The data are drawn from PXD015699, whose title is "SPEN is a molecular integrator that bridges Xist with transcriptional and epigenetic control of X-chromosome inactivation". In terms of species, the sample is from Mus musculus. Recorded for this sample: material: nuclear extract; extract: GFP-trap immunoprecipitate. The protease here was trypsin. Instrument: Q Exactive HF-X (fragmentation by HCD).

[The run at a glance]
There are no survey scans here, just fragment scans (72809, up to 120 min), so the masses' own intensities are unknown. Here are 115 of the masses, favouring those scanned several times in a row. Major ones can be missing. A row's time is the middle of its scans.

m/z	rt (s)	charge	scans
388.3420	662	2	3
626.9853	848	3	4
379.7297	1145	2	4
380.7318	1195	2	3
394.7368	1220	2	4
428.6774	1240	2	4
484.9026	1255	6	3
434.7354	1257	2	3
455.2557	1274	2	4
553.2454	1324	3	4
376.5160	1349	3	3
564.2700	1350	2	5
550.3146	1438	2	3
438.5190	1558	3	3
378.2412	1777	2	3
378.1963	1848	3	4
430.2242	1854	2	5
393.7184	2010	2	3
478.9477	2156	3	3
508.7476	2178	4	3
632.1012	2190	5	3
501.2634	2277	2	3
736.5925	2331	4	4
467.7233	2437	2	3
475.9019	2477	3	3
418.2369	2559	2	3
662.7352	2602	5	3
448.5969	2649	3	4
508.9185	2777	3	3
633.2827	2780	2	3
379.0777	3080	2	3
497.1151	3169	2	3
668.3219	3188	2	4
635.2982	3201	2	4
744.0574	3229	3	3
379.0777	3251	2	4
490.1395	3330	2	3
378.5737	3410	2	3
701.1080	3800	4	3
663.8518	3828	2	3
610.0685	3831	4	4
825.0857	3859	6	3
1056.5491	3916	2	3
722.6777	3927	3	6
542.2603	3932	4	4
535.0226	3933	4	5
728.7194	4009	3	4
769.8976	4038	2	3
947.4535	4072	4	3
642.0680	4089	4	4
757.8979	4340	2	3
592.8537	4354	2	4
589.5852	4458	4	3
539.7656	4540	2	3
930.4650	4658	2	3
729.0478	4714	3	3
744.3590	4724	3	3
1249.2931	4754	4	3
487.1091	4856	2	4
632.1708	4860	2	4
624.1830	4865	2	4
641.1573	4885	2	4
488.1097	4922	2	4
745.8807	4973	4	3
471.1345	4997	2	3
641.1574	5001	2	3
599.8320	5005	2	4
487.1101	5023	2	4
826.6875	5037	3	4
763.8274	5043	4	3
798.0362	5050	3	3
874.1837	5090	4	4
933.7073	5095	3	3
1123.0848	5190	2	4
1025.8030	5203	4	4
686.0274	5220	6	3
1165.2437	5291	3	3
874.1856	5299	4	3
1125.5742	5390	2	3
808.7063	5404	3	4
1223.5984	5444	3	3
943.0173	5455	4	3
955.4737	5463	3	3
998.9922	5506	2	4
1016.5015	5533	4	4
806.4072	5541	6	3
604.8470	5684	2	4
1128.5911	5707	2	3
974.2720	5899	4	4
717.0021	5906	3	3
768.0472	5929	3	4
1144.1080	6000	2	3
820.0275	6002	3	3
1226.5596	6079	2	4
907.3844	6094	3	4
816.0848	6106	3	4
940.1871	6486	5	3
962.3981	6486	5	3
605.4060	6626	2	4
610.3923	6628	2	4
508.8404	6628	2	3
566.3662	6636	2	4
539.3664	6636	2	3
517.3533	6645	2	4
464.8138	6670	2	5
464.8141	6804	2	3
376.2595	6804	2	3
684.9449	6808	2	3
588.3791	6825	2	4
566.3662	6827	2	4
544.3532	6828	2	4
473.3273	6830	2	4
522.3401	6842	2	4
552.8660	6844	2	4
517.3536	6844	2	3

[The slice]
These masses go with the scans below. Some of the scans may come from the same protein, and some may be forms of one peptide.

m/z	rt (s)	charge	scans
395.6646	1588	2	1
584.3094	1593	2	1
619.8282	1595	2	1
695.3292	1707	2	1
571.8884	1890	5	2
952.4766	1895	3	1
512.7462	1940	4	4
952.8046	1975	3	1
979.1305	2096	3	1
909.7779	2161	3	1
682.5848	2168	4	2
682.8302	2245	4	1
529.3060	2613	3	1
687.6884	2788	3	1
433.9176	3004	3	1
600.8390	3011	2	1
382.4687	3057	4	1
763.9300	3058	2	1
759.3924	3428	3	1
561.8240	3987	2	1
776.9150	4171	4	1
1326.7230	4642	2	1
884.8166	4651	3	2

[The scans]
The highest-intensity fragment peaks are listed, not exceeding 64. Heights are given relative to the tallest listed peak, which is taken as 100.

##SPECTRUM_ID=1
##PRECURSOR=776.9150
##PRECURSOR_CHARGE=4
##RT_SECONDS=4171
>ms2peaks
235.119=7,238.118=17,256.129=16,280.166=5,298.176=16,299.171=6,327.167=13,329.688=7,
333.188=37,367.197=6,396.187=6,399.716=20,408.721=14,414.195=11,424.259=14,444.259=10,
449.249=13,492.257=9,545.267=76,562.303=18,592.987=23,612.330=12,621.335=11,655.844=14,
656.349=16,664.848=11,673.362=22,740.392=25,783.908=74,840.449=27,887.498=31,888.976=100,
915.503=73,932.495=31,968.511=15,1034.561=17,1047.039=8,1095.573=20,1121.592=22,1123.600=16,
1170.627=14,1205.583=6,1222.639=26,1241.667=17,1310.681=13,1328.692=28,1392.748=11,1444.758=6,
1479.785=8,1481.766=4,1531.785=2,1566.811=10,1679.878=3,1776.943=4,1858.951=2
Top hit: (-17.03)-QAKLPHASVPSAASPLSSGLTSFTLKPDGTR (prob. 99%)
From: Sal-like protein 4 (Sall4, Q8BX22)
Peak annotations:
internal PH: 235.119
internal PSA-H2O: 238.118
internal PSA: 256.129
internal SPL-H2O: 280.166
internal SPL: 298.176
internal PSAA: 327.167
b6++: 329.688
y3+: 333.188
b11+++: 367.197
b8-H2O++: 399.716
b8++: 408.721
internal PSAAS: 414.195
b4+: 424.259
b9-H2O++: 449.249
internal PHASV: 492.257
y5+: 545.267
y17+++: 592.987
b13-H2O++: 612.330
b13++: 621.335
b14-H2O++: 655.844
b14-H2O++ M+1: 656.349
b14++: 664.848
y6+: 673.362
y14++: 740.392
y15++: 783.908
y16++: 840.449
y8+: 887.498
y17++: 888.976
b9+: 915.503
y18++: 932.495
y9+: 1034.561
y21++: 1047.039
y22++: 1095.573
y10+: 1121.592
b12+: 1170.627
y11+: 1222.639
b13+: 1241.667
b14-H2O+: 1310.681
b14+: 1328.692
y13+: 1392.748
y14+: 1479.785
y15+: 1566.811
y16+: 1679.878
y17+: 1776.943

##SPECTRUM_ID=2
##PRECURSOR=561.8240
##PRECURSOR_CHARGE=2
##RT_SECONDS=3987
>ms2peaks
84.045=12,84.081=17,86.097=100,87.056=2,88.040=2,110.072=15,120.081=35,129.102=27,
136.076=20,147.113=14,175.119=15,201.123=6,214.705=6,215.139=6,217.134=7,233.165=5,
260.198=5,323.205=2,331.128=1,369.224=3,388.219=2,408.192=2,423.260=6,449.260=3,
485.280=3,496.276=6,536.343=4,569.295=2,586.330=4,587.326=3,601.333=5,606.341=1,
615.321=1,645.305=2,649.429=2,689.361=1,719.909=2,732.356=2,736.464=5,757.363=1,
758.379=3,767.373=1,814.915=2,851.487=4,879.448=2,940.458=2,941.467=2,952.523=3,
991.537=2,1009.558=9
Top hit: LGTDSILYLK (prob. 99%)
From: Sal-like protein 4 (Sall4, Q8BX22)
Peak annotations:
K-NH3 immonium: 84.081
L/I immonium: 86.097
D immonium: 88.040
y1-H2O+: 129.102
Y immonium: 136.076
y1+: 147.113
internal SI: 201.123
y2+: 260.198
y3+: 423.260
y9-H2O++: 496.276
y4+: 536.343
b6-H2O+: 569.295
y5+: 649.429
y6+: 736.464
y7+: 851.487
y9-H2O+: 991.537
y9+: 1009.558

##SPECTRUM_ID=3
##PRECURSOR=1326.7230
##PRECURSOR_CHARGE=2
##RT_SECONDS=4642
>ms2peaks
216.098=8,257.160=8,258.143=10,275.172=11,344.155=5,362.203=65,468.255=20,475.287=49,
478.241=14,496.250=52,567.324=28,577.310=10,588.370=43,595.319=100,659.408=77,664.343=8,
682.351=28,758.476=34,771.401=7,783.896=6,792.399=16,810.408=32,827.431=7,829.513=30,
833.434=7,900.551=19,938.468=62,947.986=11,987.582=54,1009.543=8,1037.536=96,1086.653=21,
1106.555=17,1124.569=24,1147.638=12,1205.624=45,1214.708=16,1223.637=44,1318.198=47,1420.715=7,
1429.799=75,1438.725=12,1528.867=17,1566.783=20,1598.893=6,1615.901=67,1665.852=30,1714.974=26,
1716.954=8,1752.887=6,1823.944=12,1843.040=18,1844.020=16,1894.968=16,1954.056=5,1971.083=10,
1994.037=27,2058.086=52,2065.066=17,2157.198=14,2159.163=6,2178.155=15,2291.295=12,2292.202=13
Top hit: ALSSHVSQQVSVSQQVSAAVALLSQK (prob. 99%)
From: Sal-like protein 4 (Sall4, Q8BX22)
Peak annotations:
internal SQ: 216.098
y2-H2O+: 257.160
y2-NH3+: 258.143
y2+: 275.172
internal SQQ: 344.155
y3+: 362.203
a5+: 468.255
y4+: 475.287
b5-H2O+: 478.241
b5+: 496.250
a6+: 567.324
b6-H2O+: 577.310
y5+: 588.370
b6+: 595.319
y6+: 659.408
b7-H2O+: 664.343
b7+: 682.351
y7+: 758.476
b15++: 783.896
b8-H2O+: 792.399
b8+: 810.408
y8+: 829.513
b16++: 833.434
y9+: 900.551
b9+: 938.468
b19++: 947.986
y10+: 987.582
a10+: 1009.543
b10+: 1037.536
y11+: 1086.653
b11-H2O+: 1106.555
b11+: 1124.569
b12-H2O+: 1205.624
y12+: 1214.708
b12+: 1223.637
precursor-NH3++: 1318.198
b14-H2O+: 1420.715
y14+: 1429.799
b14+: 1438.725
y15+: 1528.867
b15+: 1566.783
y16+: 1615.901
b16+: 1665.852
y17+: 1714.974
b17+: 1752.887
y18+: 1843.040
b19+: 1894.968
y19-NH3+: 1954.056
y19+: 1971.083
b20+: 1994.037
b21+: 2065.066
y21+: 2157.198
b22+: 2178.155

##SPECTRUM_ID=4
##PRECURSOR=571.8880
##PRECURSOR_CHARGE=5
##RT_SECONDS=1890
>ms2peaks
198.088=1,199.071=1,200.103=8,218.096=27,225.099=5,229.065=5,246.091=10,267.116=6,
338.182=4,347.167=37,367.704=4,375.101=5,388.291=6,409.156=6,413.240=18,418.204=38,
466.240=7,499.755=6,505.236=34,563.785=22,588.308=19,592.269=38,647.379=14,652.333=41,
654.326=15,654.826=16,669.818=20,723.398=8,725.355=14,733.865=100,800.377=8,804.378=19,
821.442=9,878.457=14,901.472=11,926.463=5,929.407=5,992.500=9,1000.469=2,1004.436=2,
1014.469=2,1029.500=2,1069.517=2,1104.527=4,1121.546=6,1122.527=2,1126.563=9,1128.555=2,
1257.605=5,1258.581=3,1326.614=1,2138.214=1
Top hit: AALSHQLGSPSNKDSLQENGSSSGDLKK (prob. 90%)
From: Sal-like protein 4 (Sall4, Q8BX22)
Peak annotations:
y7++: 367.704
y3+: 388.291
y6+: 647.379
y14++: 725.355
y8+: 821.442
y9+: 878.457
y10+: 992.500
y11-NH3+: 1104.527
y11+: 1121.546

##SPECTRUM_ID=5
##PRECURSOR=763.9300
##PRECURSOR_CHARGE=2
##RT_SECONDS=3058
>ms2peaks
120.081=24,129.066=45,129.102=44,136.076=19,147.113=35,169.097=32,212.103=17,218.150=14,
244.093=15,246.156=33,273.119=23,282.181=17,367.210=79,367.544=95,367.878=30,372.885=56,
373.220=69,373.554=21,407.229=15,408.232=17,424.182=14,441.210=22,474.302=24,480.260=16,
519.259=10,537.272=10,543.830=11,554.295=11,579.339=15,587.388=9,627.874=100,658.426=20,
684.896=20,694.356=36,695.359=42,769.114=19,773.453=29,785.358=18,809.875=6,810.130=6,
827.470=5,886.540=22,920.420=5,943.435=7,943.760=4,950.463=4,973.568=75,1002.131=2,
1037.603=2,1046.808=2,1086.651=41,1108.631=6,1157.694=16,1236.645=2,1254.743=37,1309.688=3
Top hit: ASNPALSLDALKQAK (prob. 99%)
From: Sal-like protein 4 (Sall4, Q8BX22)
Peak annotations:
y1-H2O+: 129.102
y1+: 147.113
internal PA: 169.097
internal NP: 212.103
y2+: 218.150
b3+: 273.119
internal PAL: 282.181
b5-NH3+: 424.182
b5+: 441.210
y4+: 474.302
b6-NH3+: 537.272
y10++: 543.830
b6+: 554.295
y5+: 587.388
y12++: 627.874
y6+: 658.426
y13++: 684.896
y7+: 773.453
y8+: 886.540
y9+: 973.568
y10+: 1086.651
y11+: 1157.694
y12+: 1254.743

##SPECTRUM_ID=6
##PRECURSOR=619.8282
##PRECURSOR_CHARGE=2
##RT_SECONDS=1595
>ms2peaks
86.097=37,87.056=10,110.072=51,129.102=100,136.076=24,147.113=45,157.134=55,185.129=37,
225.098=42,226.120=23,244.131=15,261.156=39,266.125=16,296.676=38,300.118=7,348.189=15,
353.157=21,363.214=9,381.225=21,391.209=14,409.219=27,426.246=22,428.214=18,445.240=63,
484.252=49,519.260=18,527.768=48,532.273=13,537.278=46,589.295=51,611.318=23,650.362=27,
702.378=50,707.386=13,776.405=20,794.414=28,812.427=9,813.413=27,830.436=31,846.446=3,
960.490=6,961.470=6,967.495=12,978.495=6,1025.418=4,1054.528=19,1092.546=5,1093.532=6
Top hit: ALSHQLGSPSNK (prob. 99%)
From: Sal-like protein 4 (Sall4, Q8BX22)
Peak annotations:
L/I immonium: 86.097
N immonium: 87.056
H immonium: 110.072
y1-H2O+: 129.102
y1+: 147.113
a2+: 157.134
b2+: 185.129
internal SH: 225.098
y2-NH3+: 244.131
y2+: 261.156
internal HQ: 266.125
y3+: 348.189
internal SHQ: 353.157
a4+: 381.225
b4-H2O+: 391.209
b4+: 409.219
y4-NH3+: 428.214
y4+: 445.240
y9++: 484.252
y10++: 527.768
y5+: 532.273
b5+: 537.278
y6+: 589.295
precursor-NH3++: 611.318
b6+: 650.362
y7+: 702.378
b7+: 707.386
b8-H2O+: 776.405
b8+: 794.414
y8-H2O+: 812.427
y8-NH3+: 813.413
y8+: 830.436
b10-H2O+: 960.490
b10-NH3+: 961.470
y9+: 967.495
b10+: 978.495
y10+: 1054.528
b11+: 1092.546

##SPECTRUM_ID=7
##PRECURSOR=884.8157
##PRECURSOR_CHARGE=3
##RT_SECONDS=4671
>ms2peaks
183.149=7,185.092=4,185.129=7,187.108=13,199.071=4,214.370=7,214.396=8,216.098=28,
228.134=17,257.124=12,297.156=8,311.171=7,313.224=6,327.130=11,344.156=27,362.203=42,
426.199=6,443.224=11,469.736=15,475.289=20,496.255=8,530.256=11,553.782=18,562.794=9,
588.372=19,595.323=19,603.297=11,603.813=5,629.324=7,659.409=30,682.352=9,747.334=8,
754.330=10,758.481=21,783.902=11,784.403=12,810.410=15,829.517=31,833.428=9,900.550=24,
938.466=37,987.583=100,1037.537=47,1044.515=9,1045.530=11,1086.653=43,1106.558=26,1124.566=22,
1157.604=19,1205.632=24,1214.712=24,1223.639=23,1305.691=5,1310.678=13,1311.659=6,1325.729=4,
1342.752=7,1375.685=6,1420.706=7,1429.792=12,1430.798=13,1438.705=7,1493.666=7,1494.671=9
Same neutral mass as scan 3, in a different charge state and at about the same time. Recurring here: scan 3's y6+, y7+, y8+, y9+, y10+, y11+, y12+ and y14+.
Top hit: ALSSHVSQQVSVSQQVSAAVALLSQK (prob. 99%)
From: Sal-like protein 4 (Sall4, Q8BX22)
Peak annotations:
b2+: 185.129
internal VS: 187.108
internal SQ: 216.098
internal QV: 228.134
internal QQ: 257.124
internal SQQ: 344.156
y3+: 362.203
internal VSQQ: 443.224
b9++: 469.736
y4+: 475.289
b5+: 496.255
b11-H2O++: 553.782
b11++: 562.794
y5+: 588.372
b6+: 595.323
b12-NH3++: 603.813
y6+: 659.409
b7+: 682.352
y7+: 758.481
b15++: 783.902
b15++ M+1: 784.403
b8+: 810.410
y8+: 829.517
b16++: 833.428
y9+: 900.550
b9+: 938.466
y10+: 987.583
b10+: 1037.537
y11+: 1086.653
b11-H2O+: 1106.558
b11+: 1124.566
b12-H2O+: 1205.632
y12+: 1214.712
b12+: 1223.639
b13+: 1310.678
y13-NH3+: 1325.729
y13+: 1342.752
b14-H2O+: 1420.706
y14+: 1429.792
y14+ M+1: 1430.798
b14+: 1438.705

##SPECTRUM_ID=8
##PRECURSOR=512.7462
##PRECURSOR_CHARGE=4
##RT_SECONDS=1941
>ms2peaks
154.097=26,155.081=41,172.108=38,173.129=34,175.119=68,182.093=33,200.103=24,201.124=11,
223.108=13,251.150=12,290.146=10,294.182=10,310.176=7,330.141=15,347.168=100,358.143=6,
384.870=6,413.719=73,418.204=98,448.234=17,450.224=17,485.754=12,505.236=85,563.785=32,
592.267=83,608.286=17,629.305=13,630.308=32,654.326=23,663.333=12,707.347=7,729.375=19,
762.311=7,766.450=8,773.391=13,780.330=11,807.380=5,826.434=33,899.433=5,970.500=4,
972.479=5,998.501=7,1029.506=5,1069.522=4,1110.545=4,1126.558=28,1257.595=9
Top hit: unidentified

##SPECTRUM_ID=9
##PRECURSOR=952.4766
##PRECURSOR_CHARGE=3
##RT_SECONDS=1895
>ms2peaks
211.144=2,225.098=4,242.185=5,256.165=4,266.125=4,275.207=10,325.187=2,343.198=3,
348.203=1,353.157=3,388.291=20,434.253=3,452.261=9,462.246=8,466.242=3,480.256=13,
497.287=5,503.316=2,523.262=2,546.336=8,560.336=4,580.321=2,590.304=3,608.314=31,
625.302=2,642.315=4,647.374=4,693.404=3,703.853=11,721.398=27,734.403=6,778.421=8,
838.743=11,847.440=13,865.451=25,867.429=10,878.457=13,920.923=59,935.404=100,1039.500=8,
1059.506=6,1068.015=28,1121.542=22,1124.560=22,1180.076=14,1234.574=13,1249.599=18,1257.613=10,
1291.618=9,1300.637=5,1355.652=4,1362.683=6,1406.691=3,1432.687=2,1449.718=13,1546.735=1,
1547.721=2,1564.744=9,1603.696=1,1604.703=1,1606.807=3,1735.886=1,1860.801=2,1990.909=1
The same neutral mass as scan 4, in a different charge state and at about the same time. Shared peaks include scan 4's y3+, y6+, y9+ and y11+.
Top hit: AALSHQLGSPSNKDSLQENGSSSGDLKK (prob. 99%)
From: Sal-like protein 4 (Sall4, Q8BX22)
Peak annotations:
internal SH: 225.098
internal LK: 242.185
b3+: 256.165
internal HQ: 266.125
y2+: 275.207
b4-H2O+: 325.187
b4+: 343.198
internal SHQ: 353.157
y3+: 388.291
a5+: 452.261
b5-H2O+: 462.246
internal LSHQ: 466.242
b5+: 480.256
y4+: 503.316
y5+: 560.336
a6+: 580.321
b6-H2O+: 590.304
b6+: 608.314
y12++: 625.302
y6+: 647.374
a7+: 693.404
b14++: 703.853
b7+: 721.398
y7+: 734.403
b8+: 778.421
b9-H2O+: 847.440
b9+: 865.451
y9+: 878.457
y20++: 1039.500
y21-NH3++: 1059.506
y21++: 1068.015
y11+: 1121.542
y22++: 1124.560
y23-NH3++: 1180.076
b25++: 1234.574
y12+: 1249.599
y25-H2O++: 1291.618
y25++: 1300.637
y13+: 1362.683
b14+: 1406.691
y14-NH3+: 1432.687
y14+: 1449.718
y15-H2O+: 1546.735
y15-NH3+: 1547.721
y15+: 1564.744
b16+: 1606.807

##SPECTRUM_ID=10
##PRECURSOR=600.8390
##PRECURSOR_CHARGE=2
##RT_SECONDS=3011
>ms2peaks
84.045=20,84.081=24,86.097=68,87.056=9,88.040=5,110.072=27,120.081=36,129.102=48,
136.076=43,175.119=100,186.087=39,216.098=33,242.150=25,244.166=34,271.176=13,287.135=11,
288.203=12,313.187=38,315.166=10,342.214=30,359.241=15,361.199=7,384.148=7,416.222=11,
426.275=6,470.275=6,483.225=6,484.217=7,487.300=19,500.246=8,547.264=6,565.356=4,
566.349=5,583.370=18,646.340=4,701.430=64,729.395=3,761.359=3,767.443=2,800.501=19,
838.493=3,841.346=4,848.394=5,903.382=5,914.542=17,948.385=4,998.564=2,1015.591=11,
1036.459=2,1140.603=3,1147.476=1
Top hit: ANTNVTLQALR (prob. 99%)
From: Sal-like protein 4 (Sall4, Q8BX22)
Peak annotations:
Q-NH3 immonium: 84.045
L/I immonium: 86.097
N immonium: 87.056
y1+: 175.119
b2+: 186.087
internal NT: 216.098
internal LQ: 242.150
y2-NH3+: 271.176
b3+: 287.135
y2+: 288.203
internal LQA: 313.187
internal TNV: 315.166
y3-NH3+: 342.214
y3+: 359.241
b4-NH3+: 384.148
internal LQAL: 426.275
y4-NH3+: 470.275
b5-NH3+: 483.225
y4+: 487.300
b5+: 500.246
y6+: 701.430
y7+: 800.501
y8+: 914.542
y9-NH3+: 998.564
y9+: 1015.591

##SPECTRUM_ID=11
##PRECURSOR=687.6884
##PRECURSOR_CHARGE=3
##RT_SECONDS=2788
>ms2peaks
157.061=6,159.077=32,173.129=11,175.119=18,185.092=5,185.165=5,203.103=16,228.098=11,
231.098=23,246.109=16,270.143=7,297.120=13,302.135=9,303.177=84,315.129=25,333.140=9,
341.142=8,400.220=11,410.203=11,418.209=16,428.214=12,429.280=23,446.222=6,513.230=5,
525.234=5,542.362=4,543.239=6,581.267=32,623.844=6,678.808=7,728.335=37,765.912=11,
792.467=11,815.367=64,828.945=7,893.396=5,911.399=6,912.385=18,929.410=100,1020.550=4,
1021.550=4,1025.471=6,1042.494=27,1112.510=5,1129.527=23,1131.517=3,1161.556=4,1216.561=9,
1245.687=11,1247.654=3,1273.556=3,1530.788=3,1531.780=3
Top hit: TEATQPSTPQDISYLPKGK (prob. 90%)
From: Sal-like protein 4 (Sall4, Q8BX22)
Peak annotations:
a2+: 203.103
b2+: 231.098
b3+: 302.135
y4+: 429.280
b5-H2O+: 513.230
y5+: 542.362
y14++: 765.912
y7+: 792.467
y11+: 1245.687
y14+: 1530.788
y14+ M+1: 1531.780

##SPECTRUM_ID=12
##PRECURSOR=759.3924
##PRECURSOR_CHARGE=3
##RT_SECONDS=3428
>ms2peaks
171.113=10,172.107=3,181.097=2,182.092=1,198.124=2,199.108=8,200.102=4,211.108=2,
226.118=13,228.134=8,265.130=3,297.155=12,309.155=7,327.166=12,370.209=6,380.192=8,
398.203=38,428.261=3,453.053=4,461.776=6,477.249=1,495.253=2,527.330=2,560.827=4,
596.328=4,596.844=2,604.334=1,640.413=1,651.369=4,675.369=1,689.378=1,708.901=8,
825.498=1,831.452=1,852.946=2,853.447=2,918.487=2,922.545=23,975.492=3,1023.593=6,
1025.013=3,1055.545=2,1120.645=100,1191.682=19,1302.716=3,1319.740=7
Top hit: VQVNMWAAHALHSGVAGADTLK (prob. 90%)
From: Sal-like protein 4 (Sall4, Q8BX22)
Peak annotations:
b2-NH3+: 211.108
b2+: 228.134
y6+: 604.334
y7+: 675.369
y9+: 831.452
y17++: 852.946
y17++ M+1: 853.447
y10+: 918.487
y19++: 975.492
y20++: 1025.013
y11+: 1055.545

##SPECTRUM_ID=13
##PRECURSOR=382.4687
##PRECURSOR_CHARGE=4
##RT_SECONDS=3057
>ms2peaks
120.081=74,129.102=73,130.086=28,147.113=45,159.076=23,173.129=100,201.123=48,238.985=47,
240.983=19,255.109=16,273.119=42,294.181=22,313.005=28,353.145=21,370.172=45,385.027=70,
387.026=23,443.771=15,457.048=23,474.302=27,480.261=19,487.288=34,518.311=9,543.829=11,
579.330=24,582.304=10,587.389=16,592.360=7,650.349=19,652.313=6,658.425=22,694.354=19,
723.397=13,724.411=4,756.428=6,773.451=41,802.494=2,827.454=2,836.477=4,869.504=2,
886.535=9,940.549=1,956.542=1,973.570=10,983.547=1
The same neutral mass as scan 5, in a different charge state and at about the same time. Shared peaks include that scan's y1+, y4+, y5+, y6+, y7+, y8+, y9+ and y10++.
Top hit: ASNPALSLDALKQAK (prob. 99%)
From: Sal-like protein 4 (Sall4, Q8BX22)
Peak annotations:
y1-H2O+: 129.102
y1-NH3+: 130.086
y1+: 147.113
b2+: 159.076
y2-NH3+: 201.123
b3-H2O+: 255.109
b3+: 273.119
b4-NH3+: 353.145
b4+: 370.172
y8++: 443.771
y4+: 474.302
y9++: 487.288
y10++: 543.829
y5+: 587.389
y6+: 658.425
y7-NH3+: 756.428
y7+: 773.451
y8-NH3+: 869.504
y8+: 886.535
y9-NH3+: 956.542
y9+: 973.570

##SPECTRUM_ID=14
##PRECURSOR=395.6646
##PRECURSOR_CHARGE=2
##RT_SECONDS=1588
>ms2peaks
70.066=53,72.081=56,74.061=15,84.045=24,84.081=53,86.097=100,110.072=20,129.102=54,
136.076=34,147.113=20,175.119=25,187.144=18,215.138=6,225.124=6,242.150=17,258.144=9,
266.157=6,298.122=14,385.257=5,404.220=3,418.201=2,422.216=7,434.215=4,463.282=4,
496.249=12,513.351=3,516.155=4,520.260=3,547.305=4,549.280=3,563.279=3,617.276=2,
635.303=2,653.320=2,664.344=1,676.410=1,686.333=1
Top hit: unassigned

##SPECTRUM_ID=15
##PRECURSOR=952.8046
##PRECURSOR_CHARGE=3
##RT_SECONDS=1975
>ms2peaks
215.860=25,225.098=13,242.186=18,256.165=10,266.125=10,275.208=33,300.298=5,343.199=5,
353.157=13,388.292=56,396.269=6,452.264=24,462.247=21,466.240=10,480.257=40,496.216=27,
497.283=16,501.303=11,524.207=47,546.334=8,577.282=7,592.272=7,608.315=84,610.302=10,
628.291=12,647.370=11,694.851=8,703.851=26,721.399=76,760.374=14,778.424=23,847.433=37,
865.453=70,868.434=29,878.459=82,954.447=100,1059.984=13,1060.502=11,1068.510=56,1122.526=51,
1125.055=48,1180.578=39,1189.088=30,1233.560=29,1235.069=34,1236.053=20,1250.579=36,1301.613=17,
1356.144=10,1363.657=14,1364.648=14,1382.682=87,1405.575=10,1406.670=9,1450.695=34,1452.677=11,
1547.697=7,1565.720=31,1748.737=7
Relative to scan 9, the neutral mass is about 0.98 Da heavier. The peaks in common include scan 9's b7+, b8+, b9+, b14++, y2+, y3+, y6+ and y9+. Shifted by that mass, divided by the ion's charge: scan 9's b25++ to 1235.069, y11+ to 1122.526, y12+ to 1250.579, y13+ to 1363.657, y14+ to 1450.695.
Top hit: AALSHQLGSPSNKDSLQEN(+0.98)GSSSGDLKK (prob. 98%)
From: Sal-like protein 4 (Sall4, Q8BX22)
Peak annotations:
internal SH: 225.098
internal LK: 242.186
b3+: 256.165
internal HQ: 266.125
y2+: 275.208
b4+: 343.199
internal SHQ: 353.157
y3+: 388.292
a5+: 452.264
b5-H2O+: 462.247
internal LSHQ: 466.240
b5+: 480.257
b6+: 608.315
y6+: 647.370
b14-H2O++: 694.851
b14++: 703.851
b7+: 721.399
b8+: 778.424
b9-H2O+: 847.433
b9+: 865.453
y9+: 878.459
y21-NH3++: 1059.984
y21++: 1068.510
y11+: 1122.526
y22++: 1125.055
y23-NH3++: 1180.578
y23++: 1189.088
y12-NH3+: 1233.560
b25++: 1235.069
y12+: 1250.579
y13+: 1363.657
y14+: 1450.695
y15-H2O+: 1547.697
y15+: 1565.720

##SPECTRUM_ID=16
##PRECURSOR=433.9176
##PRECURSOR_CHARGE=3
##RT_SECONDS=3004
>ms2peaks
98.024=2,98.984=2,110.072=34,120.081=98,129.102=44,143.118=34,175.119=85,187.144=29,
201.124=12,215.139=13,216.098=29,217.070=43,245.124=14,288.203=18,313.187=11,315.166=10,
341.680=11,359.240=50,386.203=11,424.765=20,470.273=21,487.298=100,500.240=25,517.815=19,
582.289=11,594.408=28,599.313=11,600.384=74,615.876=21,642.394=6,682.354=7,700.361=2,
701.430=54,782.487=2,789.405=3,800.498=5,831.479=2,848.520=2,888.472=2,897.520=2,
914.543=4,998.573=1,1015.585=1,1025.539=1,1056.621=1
Against scan 10, this peptide measures about 99.07 Da heavier. Shared peaks include that scan's y1+, y2+, y3+, y4+, y6+, y7+, y8+ and y9+. Shifted by that mass: scan 10's b3+ to 386.203 (b4+ here), b5+ to 599.313 (b6+ here).
Top hit: VANTNVTLQALR (prob. 99%)
From: Sal-like protein 4 (Sall4, Q8BX22)
Peak annotations:
a2+: 143.118
y1+: 175.119
internal TL-CO: 187.144
internal VT: 201.124
internal TL: 215.139
internal NT: 216.098
y2+: 288.203
internal LQA: 313.187
internal TNV: 315.166
y3+: 359.240
b4+: 386.203
y4-NH3+: 470.273
y4+: 487.298
b6-NH3+: 582.289
b6+: 599.313
y5+: 600.384
b7-H2O+: 682.354
b7+: 700.361
y6+: 701.430
y7-H2O+: 782.487
y7+: 800.498
y8-NH3+: 897.520
y8+: 914.543
y9+: 1015.585

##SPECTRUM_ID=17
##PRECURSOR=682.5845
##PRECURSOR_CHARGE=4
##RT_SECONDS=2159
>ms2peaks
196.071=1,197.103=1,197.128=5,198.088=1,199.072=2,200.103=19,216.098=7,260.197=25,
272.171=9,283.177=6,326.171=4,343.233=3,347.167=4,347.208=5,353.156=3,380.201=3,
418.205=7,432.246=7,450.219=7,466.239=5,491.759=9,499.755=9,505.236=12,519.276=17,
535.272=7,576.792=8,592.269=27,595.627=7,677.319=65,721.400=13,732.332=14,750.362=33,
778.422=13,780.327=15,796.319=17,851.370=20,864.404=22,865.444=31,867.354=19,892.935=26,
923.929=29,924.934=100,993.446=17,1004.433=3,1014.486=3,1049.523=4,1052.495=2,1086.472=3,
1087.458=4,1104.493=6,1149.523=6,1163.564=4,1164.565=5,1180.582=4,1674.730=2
Relative to scan 4, the neutral mass is about 128.09 Da lighter. Shifted by that mass: that scan's y3+ to 260.197 (y2+ here), y6+ to 519.276 (y5+ here), y9+ to 750.362 (y8+ here), y10+ to 864.404 (y9+ here), y11+ to 993.446 (y10+ here).
Top hit: AALSHQLGSPSNKDSLQENGSSSGDLK (prob. 90%)
From: Sal-like protein 4 (Sall4, Q8BX22)
Peak annotations:
y2+: 260.197
internal SHQ: 353.156
y4+: 432.246
internal LSHQ: 466.239
y5+: 519.276
b7+: 721.400
y8+: 750.362
b8+: 778.422
y9+: 864.404
b9+: 865.444
y10+: 993.446
b11+: 1049.523
b21-H2O++: 1052.495
y11-NH3+: 1104.493
b12+: 1163.564
b12+ M+1: 1164.565

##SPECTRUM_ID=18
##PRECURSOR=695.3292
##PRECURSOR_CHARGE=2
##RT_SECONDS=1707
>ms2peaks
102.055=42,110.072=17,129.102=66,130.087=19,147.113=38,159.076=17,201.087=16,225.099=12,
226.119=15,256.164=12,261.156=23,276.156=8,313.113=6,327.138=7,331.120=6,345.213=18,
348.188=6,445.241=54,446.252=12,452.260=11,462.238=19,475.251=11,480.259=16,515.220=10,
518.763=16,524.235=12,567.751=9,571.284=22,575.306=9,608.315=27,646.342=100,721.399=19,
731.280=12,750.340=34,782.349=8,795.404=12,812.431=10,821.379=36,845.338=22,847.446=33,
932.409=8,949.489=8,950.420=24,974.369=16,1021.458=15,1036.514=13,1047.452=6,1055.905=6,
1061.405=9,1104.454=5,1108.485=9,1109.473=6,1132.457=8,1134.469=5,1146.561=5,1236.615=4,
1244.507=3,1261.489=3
Compared with scan 6, this peptide measures about 151.00 Da heavier. The peaks in common include scan 6's y1+, y2+, y3+ and y4+.
Top hit: AALSHQLGS(+79.97)PSNK (prob. 98%)
From: Sal-like protein 4 (Sall4, Q8BX22)
Peak annotations:
H immonium: 110.072
y1-H2O+: 129.102
y1-NH3+: 130.087
y1+: 147.113
internal SH: 225.099
b3+: 256.164
y2+: 261.156
y3+: 348.188
y4+: 445.241
a5+: 452.260
y9-H3PO4++: 475.251
b5+: 480.259
y10-H3PO4++: 518.763
y9++: 524.235
y10++: 567.751
y6-H3PO4+: 571.284
y11-H3PO4++: 575.306
b6+: 608.315
precursor-H3PO4++: 646.342
b7+: 721.399
y7+: 782.349
y8-H3PO4+: 812.431
b9-H3PO4+: 847.446
y9-H3PO4+: 949.489
y10-H3PO4+: 1036.514

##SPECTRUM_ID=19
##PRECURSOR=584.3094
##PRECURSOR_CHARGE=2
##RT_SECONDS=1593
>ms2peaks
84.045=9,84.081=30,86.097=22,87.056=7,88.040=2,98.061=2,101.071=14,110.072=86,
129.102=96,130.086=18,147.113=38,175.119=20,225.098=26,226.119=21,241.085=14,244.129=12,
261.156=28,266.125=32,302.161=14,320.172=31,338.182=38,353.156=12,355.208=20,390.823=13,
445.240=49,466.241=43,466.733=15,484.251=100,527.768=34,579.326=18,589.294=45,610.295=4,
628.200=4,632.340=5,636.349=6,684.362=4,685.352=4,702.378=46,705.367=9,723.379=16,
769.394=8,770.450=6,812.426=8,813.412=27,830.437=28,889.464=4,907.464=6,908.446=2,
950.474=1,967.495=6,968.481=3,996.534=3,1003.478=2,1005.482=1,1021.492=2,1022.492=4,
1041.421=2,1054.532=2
Against scan 6, the neutral mass is about 71.04 Da lighter. The peaks in common include scan 6's y4+, y6+, y7+, y8+, y9+, y9++, y10+ and y10++. Shifted by that mass: that scan's b4+ to 338.182 (b3+ here), b5+ to 466.241 (b4+ here), b6+ to 579.326 (b5+ here), b7+ to 636.349 (b6+ here), b8+ to 723.379 (b7+ here).
Top hit: LSHQLGSPSNK (prob. 99%)
From: Sal-like protein 4 (Sall4, Q8BX22)
Peak annotations:
Q-NH3 immonium: 84.045
K-NH3 immonium: 84.081
L/I immonium: 86.097
N immonium: 87.056
Q immonium: 101.071
H immonium: 110.072
y1-H2O+: 129.102
y1-NH3+: 130.086
y1+: 147.113
internal SH: 225.098
y2-NH3+: 244.129
y2+: 261.156
internal HQ: 266.125
b3-H2O+: 320.172
b3+: 338.182
internal SHQ: 353.156
y4+: 445.240
b4+: 466.241
y9++: 484.251
y10++: 527.768
b5+: 579.326
y6+: 589.294
b6+: 636.349
y7-H2O+: 684.362
y7-NH3+: 685.352
y7+: 702.378
b7-H2O+: 705.367
b7+: 723.379
y8-H2O+: 812.426
y8-NH3+: 813.412
y8+: 830.437
b9+: 907.464
y9-NH3+: 950.474
y9+: 967.495
y10+: 1054.532

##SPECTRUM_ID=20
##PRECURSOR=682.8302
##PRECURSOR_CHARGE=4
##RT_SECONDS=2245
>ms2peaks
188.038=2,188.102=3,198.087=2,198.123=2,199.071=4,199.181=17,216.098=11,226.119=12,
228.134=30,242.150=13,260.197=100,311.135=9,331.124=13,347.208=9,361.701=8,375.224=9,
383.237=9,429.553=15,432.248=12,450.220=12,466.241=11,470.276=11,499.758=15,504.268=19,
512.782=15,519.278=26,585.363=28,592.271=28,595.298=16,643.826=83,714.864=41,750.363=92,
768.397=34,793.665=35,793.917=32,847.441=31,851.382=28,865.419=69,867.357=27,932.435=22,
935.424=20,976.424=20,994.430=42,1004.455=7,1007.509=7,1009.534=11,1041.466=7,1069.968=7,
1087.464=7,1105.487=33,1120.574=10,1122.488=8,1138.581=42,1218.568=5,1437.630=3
Compared with scan 17, this peptide measures about 0.98 Da heavier. Shared peaks include scan 17's y2+, y4+, y5+ and y8+. Shifted by that mass: that scan's y10+ to 994.430.
Top hit: AALSHQLGSPSNKDSLQEN(+0.98)GSSSGDLK (prob. 90%)
From: Sal-like protein 4 (Sall4, Q8BX22)
Peak annotations:
y2+: 260.197
y3+: 375.224
y4+: 432.248
internal LSHQ: 466.241
y5+: 519.278
y8+: 750.363
b9-H2O+: 847.441
y18++: 932.435
y10-H2O+: 976.424
y10+: 994.430
y20++: 1004.455
y11+: 1122.488
y14+: 1437.630

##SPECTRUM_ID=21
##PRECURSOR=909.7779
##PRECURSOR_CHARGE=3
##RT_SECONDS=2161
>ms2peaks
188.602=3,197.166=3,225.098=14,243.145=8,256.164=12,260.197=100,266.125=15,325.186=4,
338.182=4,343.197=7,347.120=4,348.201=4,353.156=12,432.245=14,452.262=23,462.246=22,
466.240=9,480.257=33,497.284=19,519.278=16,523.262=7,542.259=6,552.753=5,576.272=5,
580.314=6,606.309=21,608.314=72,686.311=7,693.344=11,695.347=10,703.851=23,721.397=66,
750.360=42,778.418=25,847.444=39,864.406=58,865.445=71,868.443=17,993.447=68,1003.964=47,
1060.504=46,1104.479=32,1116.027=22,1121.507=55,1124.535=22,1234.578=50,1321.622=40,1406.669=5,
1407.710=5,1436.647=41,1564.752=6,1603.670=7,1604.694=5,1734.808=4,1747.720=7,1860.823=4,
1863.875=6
Same neutral mass as scan 17, at another charge and at about the same time. The peaks in common include scan 17's b8+, b9+, y2+, y4+, y5+, y8+, y9+ and y10+.
Top hit: AALSHQLGSPSNKDSLQENGSSSGDLK (prob. 99%)
From: Sal-like protein 4 (Sall4, Q8BX22)
Peak annotations:
internal SH: 225.098
internal NK: 243.145
b3+: 256.164
y2+: 260.197
internal HQ: 266.125
b4-H2O+: 325.186
internal LSH: 338.182
b4+: 343.197
internal SSGD: 347.120
internal SHQ: 353.156
y4+: 432.245
a5+: 452.262
b5-H2O+: 462.246
internal LSHQ: 466.240
b5+: 480.257
y5+: 519.278
internal PSNKD: 542.259
y6+: 606.309
b6+: 608.314
y7+: 693.344
b14-NH3++: 695.347
b14++: 703.851
b7+: 721.397
y8+: 750.360
b8+: 778.418
b9-H2O+: 847.444
y9+: 864.406
b9+: 865.445
y10+: 993.447
y20++: 1003.964
y21++: 1060.504
y11-NH3+: 1104.479
y22-NH3++: 1116.027
y11+: 1121.507
y22++: 1124.535
y12+: 1234.578
y13+: 1321.622
y14+: 1436.647
y15+: 1564.752

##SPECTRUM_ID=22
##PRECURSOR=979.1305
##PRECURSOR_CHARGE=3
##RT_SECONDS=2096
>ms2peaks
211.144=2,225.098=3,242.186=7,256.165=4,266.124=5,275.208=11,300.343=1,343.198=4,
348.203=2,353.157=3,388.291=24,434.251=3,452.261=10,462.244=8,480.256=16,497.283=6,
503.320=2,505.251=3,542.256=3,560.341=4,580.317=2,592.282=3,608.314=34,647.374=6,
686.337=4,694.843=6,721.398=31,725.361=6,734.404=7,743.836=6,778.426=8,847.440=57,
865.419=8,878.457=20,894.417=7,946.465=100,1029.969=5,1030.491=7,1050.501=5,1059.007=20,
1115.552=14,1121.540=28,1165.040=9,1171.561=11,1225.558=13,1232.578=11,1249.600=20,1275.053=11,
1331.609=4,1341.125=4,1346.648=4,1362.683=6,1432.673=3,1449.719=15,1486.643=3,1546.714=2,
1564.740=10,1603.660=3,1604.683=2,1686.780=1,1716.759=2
Against scan 9, the neutral mass is about 79.96 Da heavier. Shared peaks include that scan's y6+, y7+, y9+, y11+, y12+, y13+, y14+ and y15+. Shifted by that mass, divided by the ion's charge: that scan's b14++ to 743.836, b16+ to 1686.780.
Top hit: AALSHQLGS(+79.97)PSNKDSLQENGSSSGDLKK (prob. 95%)
From: Sal-like protein 4 (Sall4, Q8BX22)
Peak annotations:
internal SH: 225.098
internal LK: 242.186
b3+: 256.165
internal HQ: 266.124
y2+: 275.208
b4+: 343.198
internal SHQ: 353.157
y3+: 388.291
a5+: 452.261
b5-H2O+: 462.244
b5+: 480.256
y4+: 503.320
internal PSNKD: 542.256
y5+: 560.341
a6+: 580.317
b6+: 608.314
y6+: 647.374
b14-H3PO4++: 694.843
b7+: 721.398
y14++: 725.361
y7+: 734.404
b14++: 743.836
b8+: 778.426
b9-H3PO4+: 847.440
y9+: 878.457
precursor-H3PO4+++: 946.465
y20-H3PO4++: 1030.491
y21-H3PO4++: 1059.007
y22-H3PO4++: 1115.552
y11+: 1121.540
y12-NH3+: 1232.578
y12+: 1249.600
y25-H2O++: 1331.609
y13+: 1362.683
y27++: 1432.673
y14+: 1449.719
y15+: 1564.740
b16+: 1686.780

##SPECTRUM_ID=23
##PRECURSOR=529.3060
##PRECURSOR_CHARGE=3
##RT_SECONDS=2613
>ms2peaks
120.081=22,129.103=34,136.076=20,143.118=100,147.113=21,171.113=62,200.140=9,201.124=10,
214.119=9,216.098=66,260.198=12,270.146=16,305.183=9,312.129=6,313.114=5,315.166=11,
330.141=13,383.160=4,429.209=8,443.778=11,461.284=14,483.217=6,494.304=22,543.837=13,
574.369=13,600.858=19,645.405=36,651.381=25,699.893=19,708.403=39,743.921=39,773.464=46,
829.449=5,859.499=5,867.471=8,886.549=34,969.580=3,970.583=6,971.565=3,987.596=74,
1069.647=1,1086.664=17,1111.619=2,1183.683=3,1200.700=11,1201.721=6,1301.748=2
Relative to scan 16, this peptide measures about 286.17 Da heavier. Shifted by that mass: scan 16's y1+ to 461.284 (y4+ here), y2+ to 574.369 (y5+ here), y3+ to 645.405 (y6+ here), y4+ to 773.464 (y7+ here), y5+ to 886.549 (y8+ here).
Top hit: VANTNVTLQALRGTK (prob. 99%)
From: Sal-like protein 4 (Sall4, Q8BX22)
Peak annotations:
y1-H2O+: 129.103
a2+: 143.118
y1+: 147.113
b2+: 171.113
internal VT: 201.124
internal NV: 214.119
internal NT: 216.098
y3+: 305.183
internal NTN-H2O: 312.129
internal TNV: 315.166
internal NTN: 330.141
internal NTNV: 429.209
y8++: 443.778
y4+: 461.284
b5-NH3+: 483.217
y9++: 494.304
y10++: 543.837
y5+: 574.369
y11++: 600.858
y6+: 645.405
y12++: 651.381
y13-NH3++: 699.893
y13++: 708.403
y14++: 743.921
y7+: 773.464
y8+: 886.549
y9-H2O+: 969.580
y9+: 987.596
y10-NH3+: 1069.647
y10+: 1086.664
y11-NH3+: 1183.683
y11+: 1200.700
y12+: 1301.748

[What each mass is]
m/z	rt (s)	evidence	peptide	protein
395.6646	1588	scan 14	unlabelled	-
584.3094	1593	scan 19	LSHQLGSPSNK	Sall4
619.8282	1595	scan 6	ALSHQLGSPSNK	Sall4
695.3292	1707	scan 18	AALSHQLGS(+79.97)PSNK	Sall4
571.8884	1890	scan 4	AALSHQLGSPSNKDSLQENGSSSGDLKK	Sall4
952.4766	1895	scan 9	AALSHQLGSPSNKDSLQENGSSSGDLKK	Sall4
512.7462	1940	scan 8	unlabelled	-
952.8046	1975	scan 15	AALSHQLGSPSNKDSLQEN(+0.98)GSSSGDLKK	Sall4
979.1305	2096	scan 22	AALSHQLGS(+79.97)PSNKDSLQENGSSSGDLKK	Sall4
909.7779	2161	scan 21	AALSHQLGSPSNKDSLQENGSSSGDLK	Sall4
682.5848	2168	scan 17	AALSHQLGSPSNKDSLQENGSSSGDLK	Sall4
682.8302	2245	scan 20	AALSHQLGSPSNKDSLQEN(+0.98)GSSSGDLK	Sall4
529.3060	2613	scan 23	VANTNVTLQALRGTK	Sall4
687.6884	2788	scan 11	TEATQPSTPQDISYLPKGK	Sall4
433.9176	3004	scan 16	VANTNVTLQALR	Sall4
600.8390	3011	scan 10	ANTNVTLQALR	Sall4
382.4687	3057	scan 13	ASNPALSLDALKQAK	Sall4
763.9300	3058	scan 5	ASNPALSLDALKQAK	Sall4
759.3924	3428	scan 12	VQVNMWAAHALHSGVAGADTLK	Sall4
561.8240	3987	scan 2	LGTDSILYLK	Sall4
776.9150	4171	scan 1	(-17.03)-QAKLPHASVPSAASPLSSGLTSFTLKPDGTR	Sall4
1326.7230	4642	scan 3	ALSSHVSQQVSVSQQVSAAVALLSQK	Sall4
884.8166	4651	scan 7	ALSSHVSQQVSVSQQVSAAVALLSQK	Sall4

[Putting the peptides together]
- Scans 1, 2, 3, 4, 5, 6, 7, 9, 10, 11, 12, 13, 15, 16, 17, 18, 19, 20, 21, 22 and 23: 14 peptides of Sal-like protein 4 (Sall4, Q8BX22). These scans cover residues 114-185 and 232-322 of its 1067 residues.